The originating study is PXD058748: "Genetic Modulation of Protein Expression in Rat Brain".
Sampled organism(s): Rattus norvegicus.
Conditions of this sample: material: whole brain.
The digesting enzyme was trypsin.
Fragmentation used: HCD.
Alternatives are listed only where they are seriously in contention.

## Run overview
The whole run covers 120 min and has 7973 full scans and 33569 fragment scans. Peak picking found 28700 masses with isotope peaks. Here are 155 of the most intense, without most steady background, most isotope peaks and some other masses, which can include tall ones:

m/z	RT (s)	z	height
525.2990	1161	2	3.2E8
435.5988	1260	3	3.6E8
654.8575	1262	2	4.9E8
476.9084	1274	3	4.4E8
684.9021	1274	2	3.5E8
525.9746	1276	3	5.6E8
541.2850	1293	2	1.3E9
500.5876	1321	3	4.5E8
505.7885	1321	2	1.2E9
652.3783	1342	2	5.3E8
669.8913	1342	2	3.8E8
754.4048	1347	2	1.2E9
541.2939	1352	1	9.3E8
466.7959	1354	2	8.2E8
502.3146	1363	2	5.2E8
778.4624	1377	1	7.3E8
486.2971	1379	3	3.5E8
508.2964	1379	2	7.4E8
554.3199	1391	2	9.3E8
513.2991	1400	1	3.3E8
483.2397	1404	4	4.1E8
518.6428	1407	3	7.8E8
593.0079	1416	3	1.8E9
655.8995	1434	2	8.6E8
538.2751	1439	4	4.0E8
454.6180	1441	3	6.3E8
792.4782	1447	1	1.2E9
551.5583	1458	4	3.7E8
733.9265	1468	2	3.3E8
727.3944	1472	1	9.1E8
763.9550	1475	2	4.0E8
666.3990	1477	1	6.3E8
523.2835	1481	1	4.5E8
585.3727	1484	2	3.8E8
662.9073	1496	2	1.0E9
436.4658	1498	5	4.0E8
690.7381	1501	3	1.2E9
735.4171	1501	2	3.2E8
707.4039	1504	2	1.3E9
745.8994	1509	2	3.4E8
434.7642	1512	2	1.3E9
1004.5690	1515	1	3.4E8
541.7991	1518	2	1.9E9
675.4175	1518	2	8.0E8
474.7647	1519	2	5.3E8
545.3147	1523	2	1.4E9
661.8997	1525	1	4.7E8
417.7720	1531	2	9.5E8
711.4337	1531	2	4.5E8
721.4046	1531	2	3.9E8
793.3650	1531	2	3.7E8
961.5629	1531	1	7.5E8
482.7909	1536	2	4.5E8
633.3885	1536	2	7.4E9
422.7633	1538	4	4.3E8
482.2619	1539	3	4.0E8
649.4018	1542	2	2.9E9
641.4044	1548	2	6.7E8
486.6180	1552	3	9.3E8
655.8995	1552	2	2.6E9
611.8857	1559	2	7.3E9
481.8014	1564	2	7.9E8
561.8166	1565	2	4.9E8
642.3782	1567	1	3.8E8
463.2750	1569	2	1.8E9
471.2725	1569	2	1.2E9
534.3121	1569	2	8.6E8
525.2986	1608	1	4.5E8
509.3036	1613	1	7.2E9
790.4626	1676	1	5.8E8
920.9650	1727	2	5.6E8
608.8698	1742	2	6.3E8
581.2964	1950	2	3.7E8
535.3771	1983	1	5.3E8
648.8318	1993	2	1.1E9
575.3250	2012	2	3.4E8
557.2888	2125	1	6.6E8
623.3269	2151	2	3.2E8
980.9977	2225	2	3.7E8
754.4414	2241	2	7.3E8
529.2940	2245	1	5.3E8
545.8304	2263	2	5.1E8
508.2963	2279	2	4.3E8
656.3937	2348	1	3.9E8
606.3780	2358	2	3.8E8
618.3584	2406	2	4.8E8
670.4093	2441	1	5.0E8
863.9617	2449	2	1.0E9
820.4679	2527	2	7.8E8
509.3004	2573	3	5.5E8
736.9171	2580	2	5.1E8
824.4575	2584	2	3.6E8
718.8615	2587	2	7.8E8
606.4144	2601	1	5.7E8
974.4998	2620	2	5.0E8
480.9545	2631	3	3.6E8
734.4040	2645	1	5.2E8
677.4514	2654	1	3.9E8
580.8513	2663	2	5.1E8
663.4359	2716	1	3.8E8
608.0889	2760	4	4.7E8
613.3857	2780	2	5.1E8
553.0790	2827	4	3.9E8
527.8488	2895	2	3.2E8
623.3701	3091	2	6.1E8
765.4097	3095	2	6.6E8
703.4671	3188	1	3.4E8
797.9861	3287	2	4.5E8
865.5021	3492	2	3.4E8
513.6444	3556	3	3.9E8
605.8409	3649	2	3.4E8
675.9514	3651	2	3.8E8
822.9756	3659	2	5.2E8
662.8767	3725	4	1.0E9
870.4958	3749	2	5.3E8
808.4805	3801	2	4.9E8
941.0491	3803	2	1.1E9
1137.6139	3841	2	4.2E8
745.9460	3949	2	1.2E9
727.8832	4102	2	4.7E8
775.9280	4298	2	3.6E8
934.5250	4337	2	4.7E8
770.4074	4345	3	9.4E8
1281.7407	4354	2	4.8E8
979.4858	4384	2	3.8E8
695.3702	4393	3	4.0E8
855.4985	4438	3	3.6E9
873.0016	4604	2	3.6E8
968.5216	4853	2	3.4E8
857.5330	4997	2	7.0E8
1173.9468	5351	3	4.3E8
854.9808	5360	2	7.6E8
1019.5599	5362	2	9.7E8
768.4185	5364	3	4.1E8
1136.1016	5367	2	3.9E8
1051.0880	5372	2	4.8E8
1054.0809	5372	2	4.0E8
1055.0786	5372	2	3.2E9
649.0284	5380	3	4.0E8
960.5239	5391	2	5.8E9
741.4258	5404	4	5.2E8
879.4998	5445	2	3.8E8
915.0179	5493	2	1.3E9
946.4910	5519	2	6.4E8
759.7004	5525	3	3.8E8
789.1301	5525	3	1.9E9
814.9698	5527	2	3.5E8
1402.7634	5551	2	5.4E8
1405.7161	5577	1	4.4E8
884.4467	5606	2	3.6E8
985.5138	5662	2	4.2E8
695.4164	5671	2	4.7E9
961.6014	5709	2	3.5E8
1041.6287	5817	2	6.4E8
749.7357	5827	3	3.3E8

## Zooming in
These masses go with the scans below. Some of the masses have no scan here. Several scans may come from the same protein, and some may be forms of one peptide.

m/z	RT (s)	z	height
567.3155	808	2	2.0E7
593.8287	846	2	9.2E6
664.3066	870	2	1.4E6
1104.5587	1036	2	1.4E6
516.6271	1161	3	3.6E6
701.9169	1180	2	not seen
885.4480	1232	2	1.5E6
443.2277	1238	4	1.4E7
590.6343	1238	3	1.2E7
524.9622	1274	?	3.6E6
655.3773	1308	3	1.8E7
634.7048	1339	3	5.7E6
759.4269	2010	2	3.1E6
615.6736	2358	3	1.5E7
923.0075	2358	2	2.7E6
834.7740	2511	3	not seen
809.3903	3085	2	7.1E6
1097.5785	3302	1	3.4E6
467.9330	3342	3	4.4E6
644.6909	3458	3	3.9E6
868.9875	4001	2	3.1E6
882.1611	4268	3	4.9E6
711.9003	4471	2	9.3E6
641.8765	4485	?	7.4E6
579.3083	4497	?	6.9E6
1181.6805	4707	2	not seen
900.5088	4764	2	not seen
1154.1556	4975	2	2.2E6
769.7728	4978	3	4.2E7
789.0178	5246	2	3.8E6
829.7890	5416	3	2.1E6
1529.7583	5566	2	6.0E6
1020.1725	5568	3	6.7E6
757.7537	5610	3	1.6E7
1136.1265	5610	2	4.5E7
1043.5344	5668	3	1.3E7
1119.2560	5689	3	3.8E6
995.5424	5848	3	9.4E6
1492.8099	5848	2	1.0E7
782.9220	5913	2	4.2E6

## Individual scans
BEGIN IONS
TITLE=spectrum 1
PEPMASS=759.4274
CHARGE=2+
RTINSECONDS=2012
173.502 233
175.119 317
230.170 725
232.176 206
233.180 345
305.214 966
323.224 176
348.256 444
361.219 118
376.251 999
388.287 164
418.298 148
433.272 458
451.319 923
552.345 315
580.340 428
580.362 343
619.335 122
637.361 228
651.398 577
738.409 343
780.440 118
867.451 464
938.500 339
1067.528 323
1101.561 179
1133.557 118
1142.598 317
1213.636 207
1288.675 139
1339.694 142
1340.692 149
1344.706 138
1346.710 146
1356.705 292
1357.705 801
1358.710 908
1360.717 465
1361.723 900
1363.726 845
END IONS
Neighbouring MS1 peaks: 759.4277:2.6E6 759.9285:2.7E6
Plausible peptides: {"(tmtpro)-AGFGTEAEK(tmtpro)": "near certain"}
From: Serine/threonine-protein kinase TAO2 (Taok2, Q9JLS3)
Labelled peaks: tag ion at 305.214, a1 at 348.256, b1 at 376.251, b2 at 433.272, y1 at 451.319, a3 at 552.345, b3 at 580.340, y2 at 580.362, b4 at 637.361, y3 at 651.398, b5 at 738.409, y4 at 780.440, b6 at 867.451, b8 at 1067.528, y8 at 1142.598

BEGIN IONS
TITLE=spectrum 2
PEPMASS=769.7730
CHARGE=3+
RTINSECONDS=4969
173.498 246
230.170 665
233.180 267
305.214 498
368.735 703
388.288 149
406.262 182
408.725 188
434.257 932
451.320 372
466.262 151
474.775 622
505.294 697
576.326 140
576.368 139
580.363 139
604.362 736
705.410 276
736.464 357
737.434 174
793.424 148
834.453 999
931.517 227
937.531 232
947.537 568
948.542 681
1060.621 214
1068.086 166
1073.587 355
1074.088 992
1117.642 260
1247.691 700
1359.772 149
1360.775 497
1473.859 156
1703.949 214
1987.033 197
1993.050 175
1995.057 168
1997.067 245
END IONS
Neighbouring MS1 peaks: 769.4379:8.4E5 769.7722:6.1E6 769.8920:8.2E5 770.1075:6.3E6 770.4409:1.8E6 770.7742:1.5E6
Plausible peptides: {"(tmtpro)-EAVTEILGIEPDREK(tmtpro)": "near certain"}
From: Translin (Tsn, E9PT79)
Labelled peaks: tag ion at 305.214, y3²⁺ at 368.735, a1 at 406.262, b1 at 434.257, y1 at 451.320, y5-NH3²⁺ at 466.262, y5²⁺ at 474.775, b2 at 505.294, a3 at 576.368, y2 at 580.363, b3 at 604.362, b4 at 705.410, y3 at 736.464, y10²⁺ at 737.434, b5 at 834.453, y5-NH3 at 931.517, y14²⁺ at 937.531, b6 at 947.537, y5 at 948.542, b7 at 1060.621, b8 at 1117.642, y8 at 1247.691, b10 at 1359.772, y9 at 1360.775, y10 at 1473.859, y12 at 1703.949

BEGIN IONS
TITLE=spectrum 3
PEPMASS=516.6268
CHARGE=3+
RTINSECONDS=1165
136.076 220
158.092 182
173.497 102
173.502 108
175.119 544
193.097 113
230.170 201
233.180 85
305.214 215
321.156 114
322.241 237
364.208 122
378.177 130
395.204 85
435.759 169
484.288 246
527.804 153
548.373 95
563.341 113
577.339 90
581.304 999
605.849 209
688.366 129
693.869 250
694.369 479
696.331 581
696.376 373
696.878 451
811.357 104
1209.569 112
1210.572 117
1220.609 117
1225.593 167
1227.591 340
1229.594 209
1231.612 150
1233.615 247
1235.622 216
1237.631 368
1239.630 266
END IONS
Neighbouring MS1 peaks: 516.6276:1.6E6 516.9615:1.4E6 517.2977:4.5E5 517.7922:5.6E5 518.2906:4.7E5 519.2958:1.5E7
Plausible peptides: {"(tmtpro)-K(tmtpro)DDSVGYR": "near certain"}
From: ER membrane protein complex subunit 1 (Emc1, A0A8I5ZYA8)
Labelled peaks: Imm-Y at 136.076, y1-NH3 at 158.092, y1 at 175.119, tag ion at 305.214, y2-NH3 at 321.156, y3-NH3 at 378.177, y3 at 395.204, b3²⁺ at 484.288, b4²⁺ at 527.804, b5²⁺ at 577.339, y5 at 581.304, b6²⁺ at 605.849, y6 at 696.331, y7 at 811.357

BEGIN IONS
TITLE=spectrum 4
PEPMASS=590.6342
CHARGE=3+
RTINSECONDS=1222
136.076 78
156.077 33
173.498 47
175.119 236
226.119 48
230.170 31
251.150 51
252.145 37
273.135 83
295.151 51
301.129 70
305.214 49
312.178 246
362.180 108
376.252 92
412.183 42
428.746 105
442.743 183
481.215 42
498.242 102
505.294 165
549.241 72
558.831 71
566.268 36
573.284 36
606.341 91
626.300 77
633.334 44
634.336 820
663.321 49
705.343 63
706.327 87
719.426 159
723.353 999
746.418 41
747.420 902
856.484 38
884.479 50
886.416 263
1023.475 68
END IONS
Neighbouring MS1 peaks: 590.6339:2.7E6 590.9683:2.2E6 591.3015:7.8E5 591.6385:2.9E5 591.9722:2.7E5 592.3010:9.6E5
Plausible peptides: {"(tmtpro)-AEELHYPQGEHR": "near certain"}
From: Reticulocalbin-2 (Rcn2, Q62703)
Labelled peaks: Imm-Y at 136.076, y1 at 175.119, int PQ at 226.119, int LH at 251.150, int HY-CO at 273.135, y2-NH3 at 295.151, int HY at 301.129, tag ion at 305.214, y2 at 312.178, y6²⁺ at 362.180, b1 at 376.252, int PQGE at 412.183, b5²⁺ at 442.743, y4-NH3 at 481.215, y4 at 498.242, b2 at 505.294, int PQGEH at 549.241, a3 at 606.341, y5 at 626.300, b3 at 634.336, y6-H2O at 705.343, y6-NH3 at 706.327, a4 at 719.426, y6 at 723.353, b4 at 747.420, a5 at 856.484, b5 at 884.479, y7 at 886.416, y8 at 1023.475

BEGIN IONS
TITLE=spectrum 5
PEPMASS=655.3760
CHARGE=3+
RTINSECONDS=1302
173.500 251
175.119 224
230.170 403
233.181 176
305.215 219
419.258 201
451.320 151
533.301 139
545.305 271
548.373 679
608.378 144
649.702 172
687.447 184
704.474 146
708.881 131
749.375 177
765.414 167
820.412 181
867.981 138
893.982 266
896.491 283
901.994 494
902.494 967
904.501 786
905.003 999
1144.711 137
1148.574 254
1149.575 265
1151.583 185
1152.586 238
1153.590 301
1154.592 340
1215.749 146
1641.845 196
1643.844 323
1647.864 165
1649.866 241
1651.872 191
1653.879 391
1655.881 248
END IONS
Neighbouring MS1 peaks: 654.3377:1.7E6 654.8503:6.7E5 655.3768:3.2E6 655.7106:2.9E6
Plausible peptides: {"(tmtpro)-NNSEANQVVRPK(tmtpro)": "near certain"}
From: E3 ubiquitin-protein ligase (Ubr3, D4A7F0)
Labelled peaks: tag ion at 305.215, b1 at 419.258, y1 at 451.320, b2 at 533.301, y2 at 548.373, y8²⁺ at 608.378, prec-NH3³⁺ at 649.702, y3-NH3 at 687.447, y3 at 704.474, b10²⁺ at 708.881, b4 at 749.375, b5 at 820.412, y7 at 1144.711, y8 at 1215.749

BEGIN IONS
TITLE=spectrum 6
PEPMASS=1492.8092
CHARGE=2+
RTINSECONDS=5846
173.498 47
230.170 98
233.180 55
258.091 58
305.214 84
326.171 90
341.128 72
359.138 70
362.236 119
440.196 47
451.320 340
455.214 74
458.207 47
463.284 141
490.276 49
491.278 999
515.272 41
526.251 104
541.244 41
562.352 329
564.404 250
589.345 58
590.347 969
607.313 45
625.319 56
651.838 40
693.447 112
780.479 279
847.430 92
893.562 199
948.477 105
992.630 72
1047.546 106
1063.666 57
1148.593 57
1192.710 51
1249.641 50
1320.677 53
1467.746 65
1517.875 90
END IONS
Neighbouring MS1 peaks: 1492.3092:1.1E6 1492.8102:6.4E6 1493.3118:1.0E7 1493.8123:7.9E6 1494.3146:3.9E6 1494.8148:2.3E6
Plausible peptides: {"(tmtpro)-GEVPC(cam)TVTTAFPLDEAVLSELK(tmtpro)": "near certain"}
From: ATP synthase peripheral stalk subunit OSCP, mitochondrial (Atp5po, Q06647)
Labelled peaks: int PC(cam) at 258.091, tag ion at 305.214, int EVP at 326.171, int PC(cam)T-H2O at 341.128, int PC(cam)T at 359.138, b1 at 362.236, y1 at 451.320, int PLDE at 455.214, int VPC(cam)T at 458.207, a2 at 463.284, b2 at 491.278, int PLDEA at 526.251, a3 at 562.352, y2 at 564.404, b3 at 590.347, int PLDEAV at 625.319, y3 at 693.447, y4 at 780.479, b5 at 847.430, y5 at 893.562, b6 at 948.477, y6 at 992.630, b7 at 1047.546, y7 at 1063.666, b8 at 1148.593, y8 at 1192.710, b9 at 1249.641, b10 at 1320.677, b11 at 1467.746, y11 at 1517.875

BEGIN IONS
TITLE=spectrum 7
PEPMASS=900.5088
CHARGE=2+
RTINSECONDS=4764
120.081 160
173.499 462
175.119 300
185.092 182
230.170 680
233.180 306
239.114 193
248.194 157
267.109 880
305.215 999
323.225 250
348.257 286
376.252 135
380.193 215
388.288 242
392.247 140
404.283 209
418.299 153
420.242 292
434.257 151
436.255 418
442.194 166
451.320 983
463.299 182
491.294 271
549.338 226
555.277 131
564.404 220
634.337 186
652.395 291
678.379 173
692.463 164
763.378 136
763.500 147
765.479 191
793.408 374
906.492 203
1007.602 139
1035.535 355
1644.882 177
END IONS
Plausible peptides: {"(tmtpro)-MIEDLELSNK(tmtpro)": "near certain"}
From: ATP-binding cassette sub-family A member 2 (Abca2, Q9ESR9)
Labelled peaks: tag ion at 305.215, b1 at 436.255, y1 at 451.320, b2 at 549.338, y3 at 652.395, b3 at 678.379, y4 at 765.479, b4 at 793.408, b5 at 906.492, y6 at 1007.602, b6 at 1035.535

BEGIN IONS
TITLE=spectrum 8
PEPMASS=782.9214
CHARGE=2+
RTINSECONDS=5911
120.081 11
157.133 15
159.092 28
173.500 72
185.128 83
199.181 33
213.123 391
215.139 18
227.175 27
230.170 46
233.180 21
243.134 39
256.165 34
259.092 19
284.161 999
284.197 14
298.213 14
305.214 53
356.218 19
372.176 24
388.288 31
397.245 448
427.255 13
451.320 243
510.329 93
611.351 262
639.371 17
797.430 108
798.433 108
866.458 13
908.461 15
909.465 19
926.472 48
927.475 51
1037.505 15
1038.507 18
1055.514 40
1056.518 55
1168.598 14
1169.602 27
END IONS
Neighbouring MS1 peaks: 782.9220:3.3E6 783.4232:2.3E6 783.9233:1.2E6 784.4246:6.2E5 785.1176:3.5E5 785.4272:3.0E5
Plausible peptides: {"(ac)-AVALLEEWC(cam)K(tmtpro)": "near certain"}
From: PNMA family member 2 (Pnma2, D4A068)
Labelled peaks: Imm-W at 159.092, a2 at 185.128, int LL-CO at 199.181, b2 at 213.123, int LE-CO at 215.139, int LL at 227.175, int LE at 243.134, a3 at 256.165, int EE at 259.092, b3 at 284.161, int VAL at 284.197, int ALL at 298.213, tag ion at 305.214, int LLE at 356.218, int LEE at 372.176, b4 at 397.245, int ALLE at 427.255, y1 at 451.320, b5 at 510.329, y2 at 611.351, b6 at 639.371, y3 at 797.430, y3 M+1 at 798.433, y4-H2O at 908.461, y4 at 926.472, y4 M+1 at 927.475, y5-H2O at 1037.505, y5-H2O M+1 at 1038.507, y5 at 1055.514, y6 at 1168.598

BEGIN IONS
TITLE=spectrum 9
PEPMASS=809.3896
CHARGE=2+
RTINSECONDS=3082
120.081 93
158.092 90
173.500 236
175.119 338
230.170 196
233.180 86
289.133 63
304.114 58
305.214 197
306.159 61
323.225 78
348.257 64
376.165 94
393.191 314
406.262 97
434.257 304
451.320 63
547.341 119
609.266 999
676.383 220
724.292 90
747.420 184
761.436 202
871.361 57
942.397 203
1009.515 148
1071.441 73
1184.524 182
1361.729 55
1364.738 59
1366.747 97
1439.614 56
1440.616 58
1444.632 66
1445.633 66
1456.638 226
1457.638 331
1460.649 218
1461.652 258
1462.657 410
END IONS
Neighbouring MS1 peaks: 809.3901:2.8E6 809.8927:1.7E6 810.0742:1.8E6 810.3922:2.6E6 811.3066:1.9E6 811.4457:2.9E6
Plausible peptides: {"(tmtpro)-EIEAFDSESMR": "near certain"}
From: Serine/threonine-protein kinase TAO1 (Taok1, O88664)
Labelled peaks: Imm-F at 120.081, y1-NH3 at 158.092, y1 at 175.119, y2-NH3 at 289.133, int SES at 304.114, tag ion at 305.214, y2 at 306.159, y3-NH3 at 376.165, y3 at 393.191, a1 at 406.262, b1 at 434.257, b2 at 547.341, y5 at 609.266, b3 at 676.383, y6 at 724.292, b4 at 747.420, y7 at 871.361, y8 at 942.397, b6 at 1009.515, y9 at 1071.441, y10 at 1184.524

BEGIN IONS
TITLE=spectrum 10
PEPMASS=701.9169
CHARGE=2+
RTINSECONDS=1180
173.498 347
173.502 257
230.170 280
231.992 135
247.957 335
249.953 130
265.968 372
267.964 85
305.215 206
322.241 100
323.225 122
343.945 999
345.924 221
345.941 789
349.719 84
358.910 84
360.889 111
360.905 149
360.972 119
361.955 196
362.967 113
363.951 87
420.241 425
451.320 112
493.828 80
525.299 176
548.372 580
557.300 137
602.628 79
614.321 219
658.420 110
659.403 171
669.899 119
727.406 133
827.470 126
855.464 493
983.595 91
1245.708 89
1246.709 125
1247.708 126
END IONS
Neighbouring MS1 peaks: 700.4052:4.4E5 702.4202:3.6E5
Plausible peptides: {"(tmtpro)-DHGLQPK(tmtpro)": "near certain"}
From: Solute carrier organic anion transporter family member 1C1 (Slco1c1, Q9EPZ7)
Labelled peaks: tag ion at 305.215, b1 at 420.241, y1 at 451.320, y2 at 548.372, b2 at 557.300, b3 at 614.321, y3-H2O at 658.420, y3-NH3 at 659.403, b4 at 727.406, a5 at 827.470, b5 at 855.464, y6 at 983.595

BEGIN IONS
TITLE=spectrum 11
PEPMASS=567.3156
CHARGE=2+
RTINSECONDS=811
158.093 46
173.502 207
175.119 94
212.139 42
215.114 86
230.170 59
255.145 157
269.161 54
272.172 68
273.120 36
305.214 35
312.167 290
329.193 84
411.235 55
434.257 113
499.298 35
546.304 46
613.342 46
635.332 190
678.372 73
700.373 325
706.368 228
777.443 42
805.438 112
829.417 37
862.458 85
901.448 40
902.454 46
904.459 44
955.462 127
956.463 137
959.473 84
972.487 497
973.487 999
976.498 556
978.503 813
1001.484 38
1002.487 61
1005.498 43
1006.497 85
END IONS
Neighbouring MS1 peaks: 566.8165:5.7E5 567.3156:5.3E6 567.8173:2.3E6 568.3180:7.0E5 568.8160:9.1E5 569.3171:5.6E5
Plausible peptides: {"(tmtpro)-ESNAVGPR": "near certain"}
From: Sodium-dependent dopamine transporter (Slc6a3, P23977)
Labelled peaks: y1-NH3 at 158.093, y1 at 175.119, y2-NH3 at 255.145, y2 at 272.172, int SNA at 273.120, tag ion at 305.214, y3-NH3 at 312.167, y3 at 329.193, y4-NH3 at 411.235, b1 at 434.257, y5 at 499.298, y6 at 613.342, b3 at 635.332, a4 at 678.372, y7 at 700.373, b4 at 706.368, a5 at 777.443, b5 at 805.438, b6 at 862.458

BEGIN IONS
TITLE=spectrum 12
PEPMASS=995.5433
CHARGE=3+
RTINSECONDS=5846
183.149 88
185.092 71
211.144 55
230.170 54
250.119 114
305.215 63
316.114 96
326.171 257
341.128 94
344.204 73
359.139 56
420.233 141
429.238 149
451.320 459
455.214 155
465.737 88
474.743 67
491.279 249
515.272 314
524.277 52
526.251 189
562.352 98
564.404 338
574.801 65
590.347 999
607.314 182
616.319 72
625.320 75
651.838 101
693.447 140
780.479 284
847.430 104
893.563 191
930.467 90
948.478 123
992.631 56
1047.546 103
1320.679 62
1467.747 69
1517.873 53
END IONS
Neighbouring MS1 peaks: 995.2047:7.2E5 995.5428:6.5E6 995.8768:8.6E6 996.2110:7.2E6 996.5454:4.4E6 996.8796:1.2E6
Same neutral mass as scan 6, at another charge and at about the same time. Recurring here: scan 6's b11, y1, y2, y3, y4, y5, y6 and y11.
Plausible peptides: {"(tmtpro)-GEVPC(cam)TVTTAFPLDEAVLSELK(tmtpro)": "near certain"}
From: ATP synthase peripheral stalk subunit OSCP, mitochondrial (Atp5po, Q06647)
Labelled peaks: int PL-CO at 183.149, int PL at 211.144, tag ion at 305.215, int DEA at 316.114, int EVP at 326.171, int PC(cam)T-H2O at 341.128, int PC(cam)T at 359.139, y1 at 451.320, int PLDE at 455.214, b2 at 491.279, int PLDEA at 526.251, a3 at 562.352, y2 at 564.404, b3 at 590.347, int PLDEAV at 625.320, y3 at 693.447, y4 at 780.479, b5 at 847.430, y5 at 893.563, b6-H2O at 930.467, b6 at 948.478, y6 at 992.631, b7 at 1047.546, b10 at 1320.679, b11 at 1467.747, y11 at 1517.873

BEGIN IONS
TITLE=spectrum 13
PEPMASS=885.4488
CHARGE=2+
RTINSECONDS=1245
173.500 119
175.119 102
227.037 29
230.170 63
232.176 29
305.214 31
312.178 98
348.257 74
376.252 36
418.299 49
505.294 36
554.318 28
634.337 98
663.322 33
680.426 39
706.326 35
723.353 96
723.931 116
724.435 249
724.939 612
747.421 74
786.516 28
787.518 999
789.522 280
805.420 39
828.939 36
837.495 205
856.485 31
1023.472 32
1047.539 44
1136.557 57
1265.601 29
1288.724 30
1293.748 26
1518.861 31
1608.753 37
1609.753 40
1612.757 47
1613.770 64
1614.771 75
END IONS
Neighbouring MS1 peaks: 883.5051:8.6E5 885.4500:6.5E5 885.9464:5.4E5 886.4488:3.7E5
Same neutral mass as scan 4, in a different charge state and at about the same time. The peaks in common include that scan's b1, b2, b3, b4, y1, y2, y6 and y8.
Plausible peptides: {"(tmtpro)-AEELHYPQGEHR": "near certain"}
From: Reticulocalbin-2 (Rcn2, Q62703)
Labelled peaks: y1 at 175.119, tag ion at 305.214, y2 at 312.178, a1 at 348.257, b1 at 376.252, b2 at 505.294, b3 at 634.337, y6-NH3 at 706.326, y6 at 723.353, b4 at 747.421, y8 at 1023.472, b6 at 1047.539, y9 at 1136.557, y10 at 1265.601

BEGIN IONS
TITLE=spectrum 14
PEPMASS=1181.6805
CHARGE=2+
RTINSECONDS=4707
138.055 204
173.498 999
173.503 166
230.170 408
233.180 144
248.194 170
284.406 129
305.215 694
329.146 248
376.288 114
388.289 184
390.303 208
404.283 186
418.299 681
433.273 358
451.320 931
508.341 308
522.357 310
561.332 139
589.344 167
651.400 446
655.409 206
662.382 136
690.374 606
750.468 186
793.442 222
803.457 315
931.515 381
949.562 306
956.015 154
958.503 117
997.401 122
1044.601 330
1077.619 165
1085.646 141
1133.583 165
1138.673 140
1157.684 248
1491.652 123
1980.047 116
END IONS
Plausible peptides: {"(tmtpro)-QQEIQLLQQAQVEAK(tmtpro)": "near certain"}
From: RIMS binding protein 2 (Rimbp2, D4A2L1)
Labelled peaks: tag ion at 305.215, b1 at 433.273, y1 at 451.320, y2 at 522.357, b2 at 561.332, y3 at 651.400, a3 at 662.382, b3 at 690.374, y4 at 750.468, b4 at 803.457, b5 at 931.515, y6 at 949.562, b6 at 1044.601, y7 at 1077.619, b7 at 1157.684

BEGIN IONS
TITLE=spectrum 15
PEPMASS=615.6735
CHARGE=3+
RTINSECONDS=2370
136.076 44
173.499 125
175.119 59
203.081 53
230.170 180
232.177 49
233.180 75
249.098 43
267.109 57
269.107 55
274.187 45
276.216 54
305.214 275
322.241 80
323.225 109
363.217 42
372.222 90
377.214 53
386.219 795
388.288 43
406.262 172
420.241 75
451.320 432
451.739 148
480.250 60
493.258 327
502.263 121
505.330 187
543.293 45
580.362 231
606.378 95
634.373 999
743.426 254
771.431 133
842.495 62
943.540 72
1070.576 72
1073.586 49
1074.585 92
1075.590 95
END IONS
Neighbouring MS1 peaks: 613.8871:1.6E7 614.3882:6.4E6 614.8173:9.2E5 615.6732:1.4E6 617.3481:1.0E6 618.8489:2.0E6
Plausible peptides: {"(tmtpro)-TVEHMTVYEK(tmtpro)": "near certain"}
From: Glycerophosphocholine cholinephosphodiesterase ENPP6 (Enpp6, B0BND0)
Labelled peaks: Imm-Y at 136.076, int EH-H2O at 249.098, int EH at 267.109, int HM at 269.107, tag ion at 305.214, b4-H2O²⁺ at 377.214, b4²⁺ at 386.219, b1 at 406.262, y1 at 451.320, b5²⁺ at 451.739, b6-H2O²⁺ at 493.258, b6²⁺ at 502.263, b2 at 505.330, y2 at 580.362, a3 at 606.378, b3 at 634.373, y3 at 743.426, b4 at 771.431, y4 at 842.495, y5 at 943.540, y6 at 1074.585, y6 M+1 at 1075.590

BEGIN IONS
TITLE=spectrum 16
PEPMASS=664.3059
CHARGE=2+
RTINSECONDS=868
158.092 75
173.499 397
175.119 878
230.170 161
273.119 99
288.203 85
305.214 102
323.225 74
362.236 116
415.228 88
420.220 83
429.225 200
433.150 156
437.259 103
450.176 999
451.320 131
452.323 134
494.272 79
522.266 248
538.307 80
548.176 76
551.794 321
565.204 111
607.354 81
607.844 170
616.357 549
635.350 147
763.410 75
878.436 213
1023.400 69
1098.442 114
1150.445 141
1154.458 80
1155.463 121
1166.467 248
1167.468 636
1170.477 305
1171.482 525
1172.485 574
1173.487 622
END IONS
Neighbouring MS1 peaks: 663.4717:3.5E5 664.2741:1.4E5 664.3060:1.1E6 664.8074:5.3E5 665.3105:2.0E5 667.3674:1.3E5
Plausible peptides: {"(tmtpro)-GC(cam)IQDC(cam)DR": "near certain"}
From: Sperm-associated antigen 1 (Spag1, Q5U2X2)
Labelled peaks: y1-NH3 at 158.092, y1 at 175.119, y2-NH3 at 273.119, tag ion at 305.214, b1 at 362.236, y3-NH3 at 433.150, y3 at 450.176, a2 at 494.272, b2 at 522.266, y4-NH3 at 548.176, y4 at 565.204, a3 at 607.354, b3 at 635.350, b4 at 763.410, b5 at 878.436

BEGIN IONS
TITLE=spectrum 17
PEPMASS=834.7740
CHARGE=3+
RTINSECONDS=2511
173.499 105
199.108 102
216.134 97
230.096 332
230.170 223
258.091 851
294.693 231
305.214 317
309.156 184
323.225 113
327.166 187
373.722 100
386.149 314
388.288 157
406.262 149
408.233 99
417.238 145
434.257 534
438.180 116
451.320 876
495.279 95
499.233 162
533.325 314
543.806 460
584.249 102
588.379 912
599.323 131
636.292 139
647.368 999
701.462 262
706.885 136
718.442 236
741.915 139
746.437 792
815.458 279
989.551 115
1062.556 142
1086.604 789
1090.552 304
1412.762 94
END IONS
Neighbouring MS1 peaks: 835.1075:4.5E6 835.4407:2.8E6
Plausible peptides: {"(tmtpro)-EVNVSPC(cam)PTQPC(cam)QLHK(tmtpro)": "near certain"}
From: NPC intracellular cholesterol transporter 2 (Npc2, F7FJQ3)
Labelled peaks: int PT at 199.108, int PC(cam)-CO at 230.096, int PC(cam) at 258.091, y2²⁺ at 294.693, tag ion at 305.214, int PTQ-H2O at 309.156, int PTQ at 327.166, int QPC(cam) at 386.149, a1 at 406.262, b1 at 434.257, y1 at 451.320, y5²⁺ at 495.279, int PC(cam)QL at 499.233, b2 at 533.325, y6²⁺ at 543.806, int PC(cam)PTQ at 584.249, y2 at 588.379, y7-NH3²⁺ at 599.323, int PC(cam)QLH at 636.292, b3 at 647.368, y3 at 701.462, y9²⁺ at 706.885, a4 at 718.442, b4 at 746.437, b5-H2O at 815.458, y5 at 989.551, a7 at 1062.556, y6 at 1086.604, b7 at 1090.552, y9 at 1412.762

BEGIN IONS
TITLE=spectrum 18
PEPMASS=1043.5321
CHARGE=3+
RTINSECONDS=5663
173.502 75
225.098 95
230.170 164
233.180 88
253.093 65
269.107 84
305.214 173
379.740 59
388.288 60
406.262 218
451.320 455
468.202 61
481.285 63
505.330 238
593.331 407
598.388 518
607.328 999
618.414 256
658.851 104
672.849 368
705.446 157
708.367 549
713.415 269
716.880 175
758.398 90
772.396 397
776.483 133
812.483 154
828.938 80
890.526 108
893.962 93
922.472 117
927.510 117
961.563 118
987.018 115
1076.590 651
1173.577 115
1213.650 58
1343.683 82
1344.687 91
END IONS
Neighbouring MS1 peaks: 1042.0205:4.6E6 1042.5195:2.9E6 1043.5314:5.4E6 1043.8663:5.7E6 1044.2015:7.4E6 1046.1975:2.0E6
Plausible peptides: {"(tmtpro)-TVLSANADHMAQIEGLMDDVDFK(tmtpro)": "near certain"}
From: Hypoxia up-regulated protein 1 (Hyou1, Q63617)
Labelled peaks: int DH-CO at 225.098, int DH at 253.093, int HM at 269.107, tag ion at 305.214, b1 at 406.262, y1 at 451.320, int HMAQ at 468.202, b2 at 505.330, y2 at 598.388, b9²⁺ at 607.328, b3 at 618.414, b10²⁺ at 672.849, b4 at 705.446, b11²⁺ at 708.367, y3 at 713.415, b12²⁺ at 772.396, b5 at 776.483, y4 at 812.483, b13²⁺ at 828.938, b6 at 890.526, y5 at 927.510, b7 at 961.563, b8 at 1076.590, y7 at 1173.577, b9 at 1213.650, y9 at 1343.683, b10 at 1344.687

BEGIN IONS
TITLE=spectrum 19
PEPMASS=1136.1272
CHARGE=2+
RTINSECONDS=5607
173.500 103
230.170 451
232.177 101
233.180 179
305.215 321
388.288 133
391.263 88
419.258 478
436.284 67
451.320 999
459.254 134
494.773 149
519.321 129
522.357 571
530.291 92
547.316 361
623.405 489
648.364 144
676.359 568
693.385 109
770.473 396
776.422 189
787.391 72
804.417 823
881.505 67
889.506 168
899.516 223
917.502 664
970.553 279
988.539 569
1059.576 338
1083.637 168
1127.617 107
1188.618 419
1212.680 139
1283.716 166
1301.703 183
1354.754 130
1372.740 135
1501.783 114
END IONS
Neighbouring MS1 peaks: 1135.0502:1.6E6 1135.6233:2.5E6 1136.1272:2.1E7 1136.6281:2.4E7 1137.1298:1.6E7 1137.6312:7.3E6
Plausible peptides: {"(tmtpro)-NQEQLAAELAEFTAK(tmtpro)": "near certain"}
From: Radixin (Rdx, Q5PQK5)
Labelled peaks: tag ion at 305.215, a1 at 391.263, b1 at 419.258, y1 at 451.320, a2 at 519.321, y2 at 522.357, b2-NH3 at 530.291, b2 at 547.316, y3 at 623.405, a3 at 648.364, b3 at 676.359, y4 at 770.473, a4 at 776.422, b4-NH3 at 787.391, b4 at 804.417, y5-H2O at 881.505, a5 at 889.506, y5 at 899.516, b5 at 917.502, y6 at 970.553, b6 at 988.539, b7 at 1059.576, y7 at 1083.637, prec-NH3²⁺ at 1127.617, b8 at 1188.618, y8 at 1212.680, y9 at 1283.716, b9 at 1301.703, y10 at 1354.754, b10 at 1372.740, b11 at 1501.783

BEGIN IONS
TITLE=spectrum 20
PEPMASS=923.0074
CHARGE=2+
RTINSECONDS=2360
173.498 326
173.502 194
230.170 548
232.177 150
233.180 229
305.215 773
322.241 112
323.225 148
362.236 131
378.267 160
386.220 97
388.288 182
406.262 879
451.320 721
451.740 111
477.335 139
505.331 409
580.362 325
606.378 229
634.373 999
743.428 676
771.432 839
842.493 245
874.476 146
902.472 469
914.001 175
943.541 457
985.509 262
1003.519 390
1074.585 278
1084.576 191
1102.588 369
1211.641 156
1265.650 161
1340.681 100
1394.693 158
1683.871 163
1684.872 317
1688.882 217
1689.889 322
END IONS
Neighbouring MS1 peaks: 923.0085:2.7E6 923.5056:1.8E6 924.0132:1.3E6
Same neutral mass as scan 15, in a different charge state and at about the same time. Shared peaks include scan 15's b4, b5²⁺, y1, y2, y3, y4, y5 and y6.
Plausible peptides: {"(tmtpro)-TVEHMTVYEK(tmtpro)": "near certain"}
From: Glycerophosphocholine cholinephosphodiesterase ENPP6 (Enpp6, B0BND0)
Labelled peaks: tag ion at 305.215, a1 at 378.267, b1 at 406.262, y1 at 451.320, b5²⁺ at 451.740, a2 at 477.335, b2 at 505.331, y2 at 580.362, a3 at 606.378, b3 at 634.373, y3 at 743.428, b4 at 771.432, y4 at 842.493, a5 at 874.476, b5 at 902.472, prec-H2O²⁺ at 914.001, y5 at 943.541, b6-H2O at 985.509, b6 at 1003.519, y6 at 1074.585, b7-H2O at 1084.576, b7 at 1102.588, y7 at 1211.641, b8 at 1265.650, y8 at 1340.681, b9 at 1394.693

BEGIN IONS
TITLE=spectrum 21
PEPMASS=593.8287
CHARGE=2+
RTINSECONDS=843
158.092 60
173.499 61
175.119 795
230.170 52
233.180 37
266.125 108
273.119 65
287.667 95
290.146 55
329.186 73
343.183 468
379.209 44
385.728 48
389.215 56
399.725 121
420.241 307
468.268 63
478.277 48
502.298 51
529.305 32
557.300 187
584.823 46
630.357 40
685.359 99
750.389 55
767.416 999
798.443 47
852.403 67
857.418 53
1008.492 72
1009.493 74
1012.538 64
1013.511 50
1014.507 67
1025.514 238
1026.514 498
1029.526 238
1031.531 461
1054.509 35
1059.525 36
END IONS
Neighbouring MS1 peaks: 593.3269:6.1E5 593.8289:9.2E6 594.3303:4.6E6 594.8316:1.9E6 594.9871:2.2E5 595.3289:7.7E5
Plausible peptides: {"(tmtpro)-DHQLVDR": "near certain"}
From: Sodium-dependent dopamine transporter (Slc6a3, P23977)
Labelled peaks: y1-NH3 at 158.092, y1 at 175.119, int HQ at 266.125, y2-NH3 at 273.119, y2 at 290.146, int HQL at 379.209, y3 at 389.215, b4²⁺ at 399.725, b1 at 420.241, int HQLV at 478.277, y4 at 502.298, a2 at 529.305, b2 at 557.300, prec-H2O²⁺ at 584.823, y5 at 630.357, b3 at 685.359, y6-NH3 at 750.389, y6 at 767.416, b4 at 798.443, b6 at 1012.538

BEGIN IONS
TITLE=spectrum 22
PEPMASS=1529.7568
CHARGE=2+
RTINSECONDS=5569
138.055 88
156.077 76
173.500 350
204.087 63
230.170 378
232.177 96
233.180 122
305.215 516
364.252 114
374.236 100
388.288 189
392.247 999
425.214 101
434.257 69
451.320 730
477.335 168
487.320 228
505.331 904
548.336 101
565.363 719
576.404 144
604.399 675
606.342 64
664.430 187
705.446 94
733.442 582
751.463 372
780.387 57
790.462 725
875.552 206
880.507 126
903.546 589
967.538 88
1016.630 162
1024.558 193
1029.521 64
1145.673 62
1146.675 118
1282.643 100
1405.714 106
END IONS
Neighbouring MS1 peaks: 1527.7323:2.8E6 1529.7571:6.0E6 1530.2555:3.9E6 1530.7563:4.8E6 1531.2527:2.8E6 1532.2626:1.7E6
Plausible peptides: {"(tmtpro)-SIVEGIIEEEEEDEEGSESVNK(tmtpro)": "near certain"}
From: Protein phosphatase methylesterase 1 (Ppme1, Q4FZT2)
Labelled peaks: tag ion at 305.215, a1 at 364.252, b1 at 392.247, y1 at 451.320, a2 at 477.335, b2-H2O at 487.320, b2 at 505.331, y2-NH3 at 548.336, y2 at 565.363, a3 at 576.404, b3 at 604.399, y3 at 664.430, a4 at 705.446, b4 at 733.442, y4 at 751.463, b5 at 790.462, a6 at 875.552, y5 at 880.507, b6 at 903.546, y6 at 967.538, b7 at 1016.630, y7 at 1024.558, b8 at 1145.673, y9 at 1282.643

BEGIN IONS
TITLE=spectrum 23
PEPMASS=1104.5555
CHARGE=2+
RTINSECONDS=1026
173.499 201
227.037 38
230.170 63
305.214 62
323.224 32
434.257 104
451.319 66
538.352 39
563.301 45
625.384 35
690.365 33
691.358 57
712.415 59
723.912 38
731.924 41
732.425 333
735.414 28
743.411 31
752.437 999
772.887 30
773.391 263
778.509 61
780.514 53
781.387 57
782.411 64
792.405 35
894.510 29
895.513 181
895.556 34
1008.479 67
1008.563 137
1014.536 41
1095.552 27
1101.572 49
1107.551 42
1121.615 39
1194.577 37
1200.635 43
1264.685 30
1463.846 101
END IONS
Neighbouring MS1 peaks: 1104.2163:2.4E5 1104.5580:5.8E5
Plausible peptides: {"(tmtpro)-EEQTSEVSSSQSSSK(tmtpro)": "near certain"}
From: Trafficking protein particle complex subunit 12 (Trappc12, D3ZE49)
Labelled peaks: tag ion at 305.214, b1 at 434.257, y1 at 451.319, y2 at 538.352, b2 at 563.301, y3 at 625.384, b3 at 691.358, y4 at 712.415, b4 at 792.405, b6 at 1008.479, y7 at 1014.536, prec-H2O²⁺ at 1095.552, y8 at 1101.572, b7 at 1107.551, b8 at 1194.577, y9 at 1200.635

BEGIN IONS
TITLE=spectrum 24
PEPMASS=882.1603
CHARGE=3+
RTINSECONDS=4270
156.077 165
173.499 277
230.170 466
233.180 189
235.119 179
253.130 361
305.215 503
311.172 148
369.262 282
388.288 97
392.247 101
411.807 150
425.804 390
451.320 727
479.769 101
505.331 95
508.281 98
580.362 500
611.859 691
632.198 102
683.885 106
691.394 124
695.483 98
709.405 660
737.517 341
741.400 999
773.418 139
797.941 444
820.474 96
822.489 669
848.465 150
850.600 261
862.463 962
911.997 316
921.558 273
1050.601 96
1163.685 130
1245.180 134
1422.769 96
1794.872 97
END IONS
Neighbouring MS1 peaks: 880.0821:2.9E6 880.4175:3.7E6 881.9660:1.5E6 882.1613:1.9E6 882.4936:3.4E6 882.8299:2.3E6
Plausible peptides: {"(tmtpro)-K(tmtpro)LPC(cam)DSGDLEVIEEK(tmtpro)": "near certain"}
From: Ribosome quality control complex subunit NEMF (Nemf, A0A8I6A9M7)
Labelled peaks: tag ion at 305.215, b1²⁺ at 369.262, b2²⁺ at 425.804, y1 at 451.320, y2 at 580.362, b5²⁺ at 611.859, int PC(cam)DSGD at 632.198, b7²⁺ at 683.885, y3-H2O at 691.394, y3 at 709.405, b1 at 737.517, b8²⁺ at 741.400, b9²⁺ at 797.941, y4 at 822.489, b2 at 850.600, b10²⁺ at 862.463, b11²⁺ at 911.997, y5 at 921.558, y6 at 1050.601, y7 at 1163.685, y10 at 1422.769, y13 at 1794.872

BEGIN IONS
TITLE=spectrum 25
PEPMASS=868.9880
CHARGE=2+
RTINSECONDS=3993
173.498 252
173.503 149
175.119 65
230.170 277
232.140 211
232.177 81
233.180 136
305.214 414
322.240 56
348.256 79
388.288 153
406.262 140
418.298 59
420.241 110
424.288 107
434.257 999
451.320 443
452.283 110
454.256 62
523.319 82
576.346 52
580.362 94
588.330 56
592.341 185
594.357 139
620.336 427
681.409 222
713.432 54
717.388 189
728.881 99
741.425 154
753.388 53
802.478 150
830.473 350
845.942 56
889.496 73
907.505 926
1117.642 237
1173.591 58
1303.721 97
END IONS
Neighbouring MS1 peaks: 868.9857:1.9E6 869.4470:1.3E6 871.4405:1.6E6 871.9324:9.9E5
Plausible peptides: {"(tmtpro)-EWPIPETEK(tmtpro)": "near certain"}
From: PNMA family member 2 (Pnma2, D4A068)
Labelled peaks: tag ion at 305.214, a1 at 406.262, b1 at 434.257, y1 at 451.320, y5²⁺ at 454.256, y2 at 580.362, a2 at 592.341, b2 at 620.336, y3 at 681.409, b3 at 717.388, a4 at 802.478, b4 at 830.473, y5-H2O at 889.496, y5 at 907.505, y7 at 1117.642, y8 at 1303.721

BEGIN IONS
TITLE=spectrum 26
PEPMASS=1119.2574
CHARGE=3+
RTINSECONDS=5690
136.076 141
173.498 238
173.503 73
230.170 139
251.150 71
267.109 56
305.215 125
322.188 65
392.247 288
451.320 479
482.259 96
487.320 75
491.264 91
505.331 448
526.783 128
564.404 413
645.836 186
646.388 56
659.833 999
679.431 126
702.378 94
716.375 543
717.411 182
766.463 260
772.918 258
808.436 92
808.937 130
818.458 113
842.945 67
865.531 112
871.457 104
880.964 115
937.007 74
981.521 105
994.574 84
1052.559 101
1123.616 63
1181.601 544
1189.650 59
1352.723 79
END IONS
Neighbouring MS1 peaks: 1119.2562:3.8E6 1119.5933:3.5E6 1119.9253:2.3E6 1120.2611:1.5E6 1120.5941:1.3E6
Plausible peptides: {"(tmtpro)-SIPDTYAEHLIASGLMTQEEVSDIK(tmtpro)": "near certain"}
From: 2-oxoadipate dehydrogenase complex component E1 (Dhtkd1, Q4KLP0)
Labelled peaks: Imm-Y at 136.076, int HL at 251.150, int EH at 267.109, tag ion at 305.215, b1 at 392.247, y1 at 451.320, b2-H2O at 487.320, b2 at 505.331, y2 at 564.404, b9²⁺ at 659.833, y3 at 679.431, b10²⁺ at 716.375, b4 at 717.411, y4 at 766.463, b11²⁺ at 772.918, b12²⁺ at 808.436, b12²⁺ M+1 at 808.937, b5 at 818.458, b13-H2O²⁺ at 842.945, y5 at 865.531, b14-H2O²⁺ at 871.457, b15²⁺ at 937.007, b6 at 981.521, y6 at 994.574, b7 at 1052.559, y7 at 1123.616, b8 at 1181.601, y9 at 1352.723

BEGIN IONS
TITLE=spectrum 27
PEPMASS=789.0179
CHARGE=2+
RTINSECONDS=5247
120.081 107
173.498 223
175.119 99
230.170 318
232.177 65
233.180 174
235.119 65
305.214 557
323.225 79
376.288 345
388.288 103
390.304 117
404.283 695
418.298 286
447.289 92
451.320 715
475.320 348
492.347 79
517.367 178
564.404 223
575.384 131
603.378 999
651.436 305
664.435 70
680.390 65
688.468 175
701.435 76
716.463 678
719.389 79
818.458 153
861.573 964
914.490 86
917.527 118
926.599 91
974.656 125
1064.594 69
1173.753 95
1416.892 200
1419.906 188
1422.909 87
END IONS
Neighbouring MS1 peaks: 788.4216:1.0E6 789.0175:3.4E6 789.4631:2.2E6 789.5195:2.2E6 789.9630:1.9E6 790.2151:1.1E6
Plausible peptides: {"(tmtpro)-VAQLPLSLK(tmtpro)": "near certain"}
From: Neuronal pentraxin receptor (Nptxr, O35764)
Labelled peaks: tag ion at 305.214, a1 at 376.288, b1 at 404.283, y1 at 451.320, b2 at 475.320, y2 at 564.404, a3 at 575.384, b3 at 603.378, y3 at 651.436, a4 at 688.468, b4 at 716.463, y5 at 861.573, b6 at 926.599, y6 at 974.656, y8 at 1173.753

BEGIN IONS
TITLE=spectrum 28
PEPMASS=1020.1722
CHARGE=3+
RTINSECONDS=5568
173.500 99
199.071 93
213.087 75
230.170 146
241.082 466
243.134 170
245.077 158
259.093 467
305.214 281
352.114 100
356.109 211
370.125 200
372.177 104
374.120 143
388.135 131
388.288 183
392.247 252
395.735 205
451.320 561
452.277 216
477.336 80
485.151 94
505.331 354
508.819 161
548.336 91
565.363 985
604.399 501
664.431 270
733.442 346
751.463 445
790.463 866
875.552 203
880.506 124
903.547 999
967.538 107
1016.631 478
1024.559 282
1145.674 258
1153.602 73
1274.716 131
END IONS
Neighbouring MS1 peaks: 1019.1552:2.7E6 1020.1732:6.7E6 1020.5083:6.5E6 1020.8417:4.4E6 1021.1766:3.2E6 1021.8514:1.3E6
Same neutral mass as scan 22, at another charge and at about the same time. Recurring here: scan 22's b8, y1, y2, y3, y4, y5, y6 and y7.
Plausible peptides: {"(tmtpro)-SIVEGIIEEEEEDEEGSESVNK(tmtpro)": "near certain"}
From: Protein phosphatase methylesterase 1 (Ppme1, Q4FZT2)
Labelled peaks: int EE-H2O at 241.082, int IE at 243.134, int ED at 245.077, int EE at 259.093, tag ion at 305.214, int EED-H2O at 356.109, int EEE-H2O at 370.125, int IEE at 372.177, int EED at 374.120, int EEE at 388.135, b1 at 392.247, y1 at 451.320, a2 at 477.336, b2 at 505.331, y2-NH3 at 548.336, y2 at 565.363, b3 at 604.399, y3 at 664.431, b4 at 733.442, y4 at 751.463, b5 at 790.463, a6 at 875.552, y5 at 880.506, b6 at 903.547, y6 at 967.538, b7 at 1016.631, y7 at 1024.559, b8 at 1145.674, y8 at 1153.602, b9 at 1274.716

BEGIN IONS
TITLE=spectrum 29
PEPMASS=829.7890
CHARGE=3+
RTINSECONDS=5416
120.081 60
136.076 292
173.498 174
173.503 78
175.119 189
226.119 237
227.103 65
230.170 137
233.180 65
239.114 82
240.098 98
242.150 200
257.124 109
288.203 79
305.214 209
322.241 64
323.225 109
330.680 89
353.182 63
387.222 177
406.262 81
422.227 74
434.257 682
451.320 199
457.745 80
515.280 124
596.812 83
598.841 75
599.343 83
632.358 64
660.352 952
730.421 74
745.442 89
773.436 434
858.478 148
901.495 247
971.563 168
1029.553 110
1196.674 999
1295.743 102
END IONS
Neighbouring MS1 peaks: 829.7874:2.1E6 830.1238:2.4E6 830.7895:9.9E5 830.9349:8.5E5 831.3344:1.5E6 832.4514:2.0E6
Plausible peptides: {"(tmtpro)-EPELQQYVPQLQNNTILR": "near certain"}
From: Eukaryotic translation initiation factor 3 subunit A (Eif3a, Q1JU68)
Labelled peaks: Imm-Y at 136.076, y1 at 175.119, int PQ at 226.119, int PE at 227.103, int LQ at 242.150, int QQ at 257.124, y2 at 288.203, tag ion at 305.214, a1 at 406.262, b1 at 434.257, y10²⁺ at 598.841, y10²⁺ M+1 at 599.343, a3 at 632.358, b3 at 660.352, y6 at 730.421, a4 at 745.442, b4 at 773.436, y7 at 858.478, b5 at 901.495, y8 at 971.563, b6 at 1029.553, y10 at 1196.674, y11 at 1295.743

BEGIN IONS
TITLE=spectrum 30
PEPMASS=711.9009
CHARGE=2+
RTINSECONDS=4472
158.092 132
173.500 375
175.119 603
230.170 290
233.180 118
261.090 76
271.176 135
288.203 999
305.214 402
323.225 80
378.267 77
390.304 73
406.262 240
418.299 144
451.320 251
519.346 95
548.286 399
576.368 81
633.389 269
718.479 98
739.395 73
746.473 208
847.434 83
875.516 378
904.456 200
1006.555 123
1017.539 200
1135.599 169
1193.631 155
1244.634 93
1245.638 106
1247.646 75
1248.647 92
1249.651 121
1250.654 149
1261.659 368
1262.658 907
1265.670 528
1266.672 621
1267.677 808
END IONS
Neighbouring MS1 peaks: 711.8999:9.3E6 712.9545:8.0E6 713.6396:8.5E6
Plausible peptides: {"(tmtpro)-TLGGLEMELR": "near certain"}
From: Hypoxia up-regulated protein 1 (Hyou1, Q63617)
Labelled peaks: y1-NH3 at 158.092, y1 at 175.119, int EM at 261.090, y2-NH3 at 271.176, y2 at 288.203, tag ion at 305.214, a1 at 378.267, b1 at 406.262, b2 at 519.346, y4 at 548.286, b3 at 576.368, b4 at 633.389, a5 at 718.479, b5 at 746.473, y7 at 847.434, b6 at 875.516, y8 at 904.456, b7 at 1006.555, y9 at 1017.539, b8 at 1135.599

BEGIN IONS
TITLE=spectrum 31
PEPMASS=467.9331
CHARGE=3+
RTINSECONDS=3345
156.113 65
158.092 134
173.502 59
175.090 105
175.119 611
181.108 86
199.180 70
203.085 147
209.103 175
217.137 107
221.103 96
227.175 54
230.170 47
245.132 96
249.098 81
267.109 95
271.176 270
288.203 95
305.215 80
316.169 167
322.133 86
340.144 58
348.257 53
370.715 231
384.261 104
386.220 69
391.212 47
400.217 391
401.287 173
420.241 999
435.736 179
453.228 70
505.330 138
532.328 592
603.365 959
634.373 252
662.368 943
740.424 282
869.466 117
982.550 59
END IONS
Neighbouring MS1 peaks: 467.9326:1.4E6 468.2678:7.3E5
Plausible peptides: {"(tmtpro)-DLEHAMLLR": "near certain"}
From: Serine/threonine-protein kinase TAO1 (Taok1, O88664)
Labelled peaks: y1-NH3 at 158.092, int AM-CO at 175.090, y1 at 175.119, int HA-CO at 181.108, int LL-CO at 199.180, int AM at 203.085, int HA at 209.103, int ML-CO at 217.137, int LL at 227.175, int ML at 245.132, int EH-H2O at 249.098, int EH at 267.109, y2-NH3 at 271.176, y2 at 288.203, tag ion at 305.215, int AML at 316.169, int HAM at 340.144, y6²⁺ at 370.715, y3-NH3 at 384.261, b4-H2O²⁺ at 391.212, b4²⁺ at 400.217, y3 at 401.287, b1 at 420.241, b5²⁺ at 435.736, int HAML at 453.228, a2 at 505.330, y4 at 532.328, y5 at 603.365, a3 at 634.373, b3 at 662.368, y6 at 740.424, y7 at 869.466, y8 at 982.550

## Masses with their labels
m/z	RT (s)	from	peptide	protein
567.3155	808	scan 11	(tmtpro)-ESNAVGPR	Slc6a3
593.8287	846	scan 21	(tmtpro)-DHQLVDR	Slc6a3
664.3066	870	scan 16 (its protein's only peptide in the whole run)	(tmtpro)-GC(cam)IQDC(cam)DR	Spag1 (rests on one peptide)
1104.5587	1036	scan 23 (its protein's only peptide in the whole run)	(tmtpro)-EEQTSEVSSSQSSSK(tmtpro)	Trappc12 (rests on one peptide)
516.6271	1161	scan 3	(tmtpro)-K(tmtpro)DDSVGYR	Emc1
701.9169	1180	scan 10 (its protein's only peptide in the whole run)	(tmtpro)-DHGLQPK(tmtpro)	Slco1c1 (rests on one peptide)
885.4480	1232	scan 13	(tmtpro)-AEELHYPQGEHR	Rcn2
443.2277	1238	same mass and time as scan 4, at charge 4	(tmtpro)-AEELHYPQGEHR	Rcn2
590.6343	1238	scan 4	(tmtpro)-AEELHYPQGEHR	Rcn2
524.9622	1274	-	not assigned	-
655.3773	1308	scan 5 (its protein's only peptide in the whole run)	(tmtpro)-NNSEANQVVRPK(tmtpro)	Ubr3 (rests on one peptide)
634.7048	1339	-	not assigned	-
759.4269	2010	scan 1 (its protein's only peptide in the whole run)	(tmtpro)-AGFGTEAEK(tmtpro)	Taok2 (rests on one peptide)
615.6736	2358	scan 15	(tmtpro)-TVEHMTVYEK(tmtpro)	Enpp6
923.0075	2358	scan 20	(tmtpro)-TVEHMTVYEK(tmtpro)	Enpp6
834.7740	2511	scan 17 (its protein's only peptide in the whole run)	(tmtpro)-EVNVSPC(cam)PTQPC(cam)QLHK(tmtpro)	Npc2 (rests on one peptide)
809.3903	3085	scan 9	(tmtpro)-EIEAFDSESMR	Taok1
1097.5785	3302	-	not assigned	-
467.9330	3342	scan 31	(tmtpro)-DLEHAMLLR	Taok1
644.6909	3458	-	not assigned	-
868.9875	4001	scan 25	(tmtpro)-EWPIPETEK(tmtpro)	Pnma2
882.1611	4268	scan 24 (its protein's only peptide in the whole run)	(tmtpro)-K(tmtpro)LPC(cam)DSGDLEVIEEK(tmtpro)	Nemf (rests on one peptide)
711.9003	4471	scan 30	(tmtpro)-TLGGLEMELR	Hyou1
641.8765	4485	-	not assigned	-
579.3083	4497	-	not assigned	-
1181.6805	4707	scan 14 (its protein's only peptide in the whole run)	(tmtpro)-QQEIQLLQQAQVEAK(tmtpro)	Rimbp2 (rests on one peptide)
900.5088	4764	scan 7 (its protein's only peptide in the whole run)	(tmtpro)-MIEDLELSNK(tmtpro)	Abca2 (rests on one peptide)
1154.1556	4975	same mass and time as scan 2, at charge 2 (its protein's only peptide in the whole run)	(tmtpro)-EAVTEILGIEPDREK(tmtpro)	Tsn (rests on one peptide)
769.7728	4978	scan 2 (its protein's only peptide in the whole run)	(tmtpro)-EAVTEILGIEPDREK(tmtpro)	Tsn (rests on one peptide)
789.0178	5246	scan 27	(tmtpro)-VAQLPLSLK(tmtpro)	Nptxr
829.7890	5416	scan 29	(tmtpro)-EPELQQYVPQLQNNTILR	Eif3a
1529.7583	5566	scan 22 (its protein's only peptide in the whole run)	(tmtpro)-SIVEGIIEEEEEDEEGSESVNK(tmtpro)	Ppme1 (rests on one peptide)
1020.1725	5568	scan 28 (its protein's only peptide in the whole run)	(tmtpro)-SIVEGIIEEEEEDEEGSESVNK(tmtpro)	Ppme1 (rests on one peptide)
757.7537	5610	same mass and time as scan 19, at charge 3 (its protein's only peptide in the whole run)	(tmtpro)-NQEQLAAELAEFTAK(tmtpro)	Rdx (rests on one peptide)
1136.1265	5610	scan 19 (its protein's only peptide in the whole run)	(tmtpro)-NQEQLAAELAEFTAK(tmtpro)	Rdx (rests on one peptide)
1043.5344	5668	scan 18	(tmtpro)-TVLSANADHMAQIEGLMDDVDFK(tmtpro)	Hyou1
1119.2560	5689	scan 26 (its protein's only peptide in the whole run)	(tmtpro)-SIPDTYAEHLIASGLMTQEEVSDIK(tmtpro)	Dhtkd1 (rests on one peptide)
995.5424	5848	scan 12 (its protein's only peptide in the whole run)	(tmtpro)-GEVPC(cam)TVTTAFPLDEAVLSELK(tmtpro)	Atp5po (rests on one peptide)
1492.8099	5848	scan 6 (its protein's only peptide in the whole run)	(tmtpro)-GEVPC(cam)TVTTAFPLDEAVLSELK(tmtpro)	Atp5po (rests on one peptide)
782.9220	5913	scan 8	(ac)-AVALLEEWC(cam)K(tmtpro)	Pnma2

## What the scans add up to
- Scans 8 and 25: 2 peptides of PNMA family member 2 (Pnma2, D4A068). These scans cover residues 2-11 and 194-202 of its 364 residues.
- Scans 9 and 31: 2 peptides of Serine/threonine-protein kinase TAO1 (Taok1, O88664). These scans cover residues 646-654 and 874-884 of its 1001 residues.
- Scans 11 and 21: 2 peptides of Sodium-dependent dopamine transporter (Slc6a3, P23977). These scans cover residues 20-27 and 599-605 of its 619 residues.
- Scans 18 and 30: 2 peptides of Hypoxia up-regulated protein 1 (Hyou1, Q63617). These scans cover residues 269-278 and 318-340 of its 999 residues.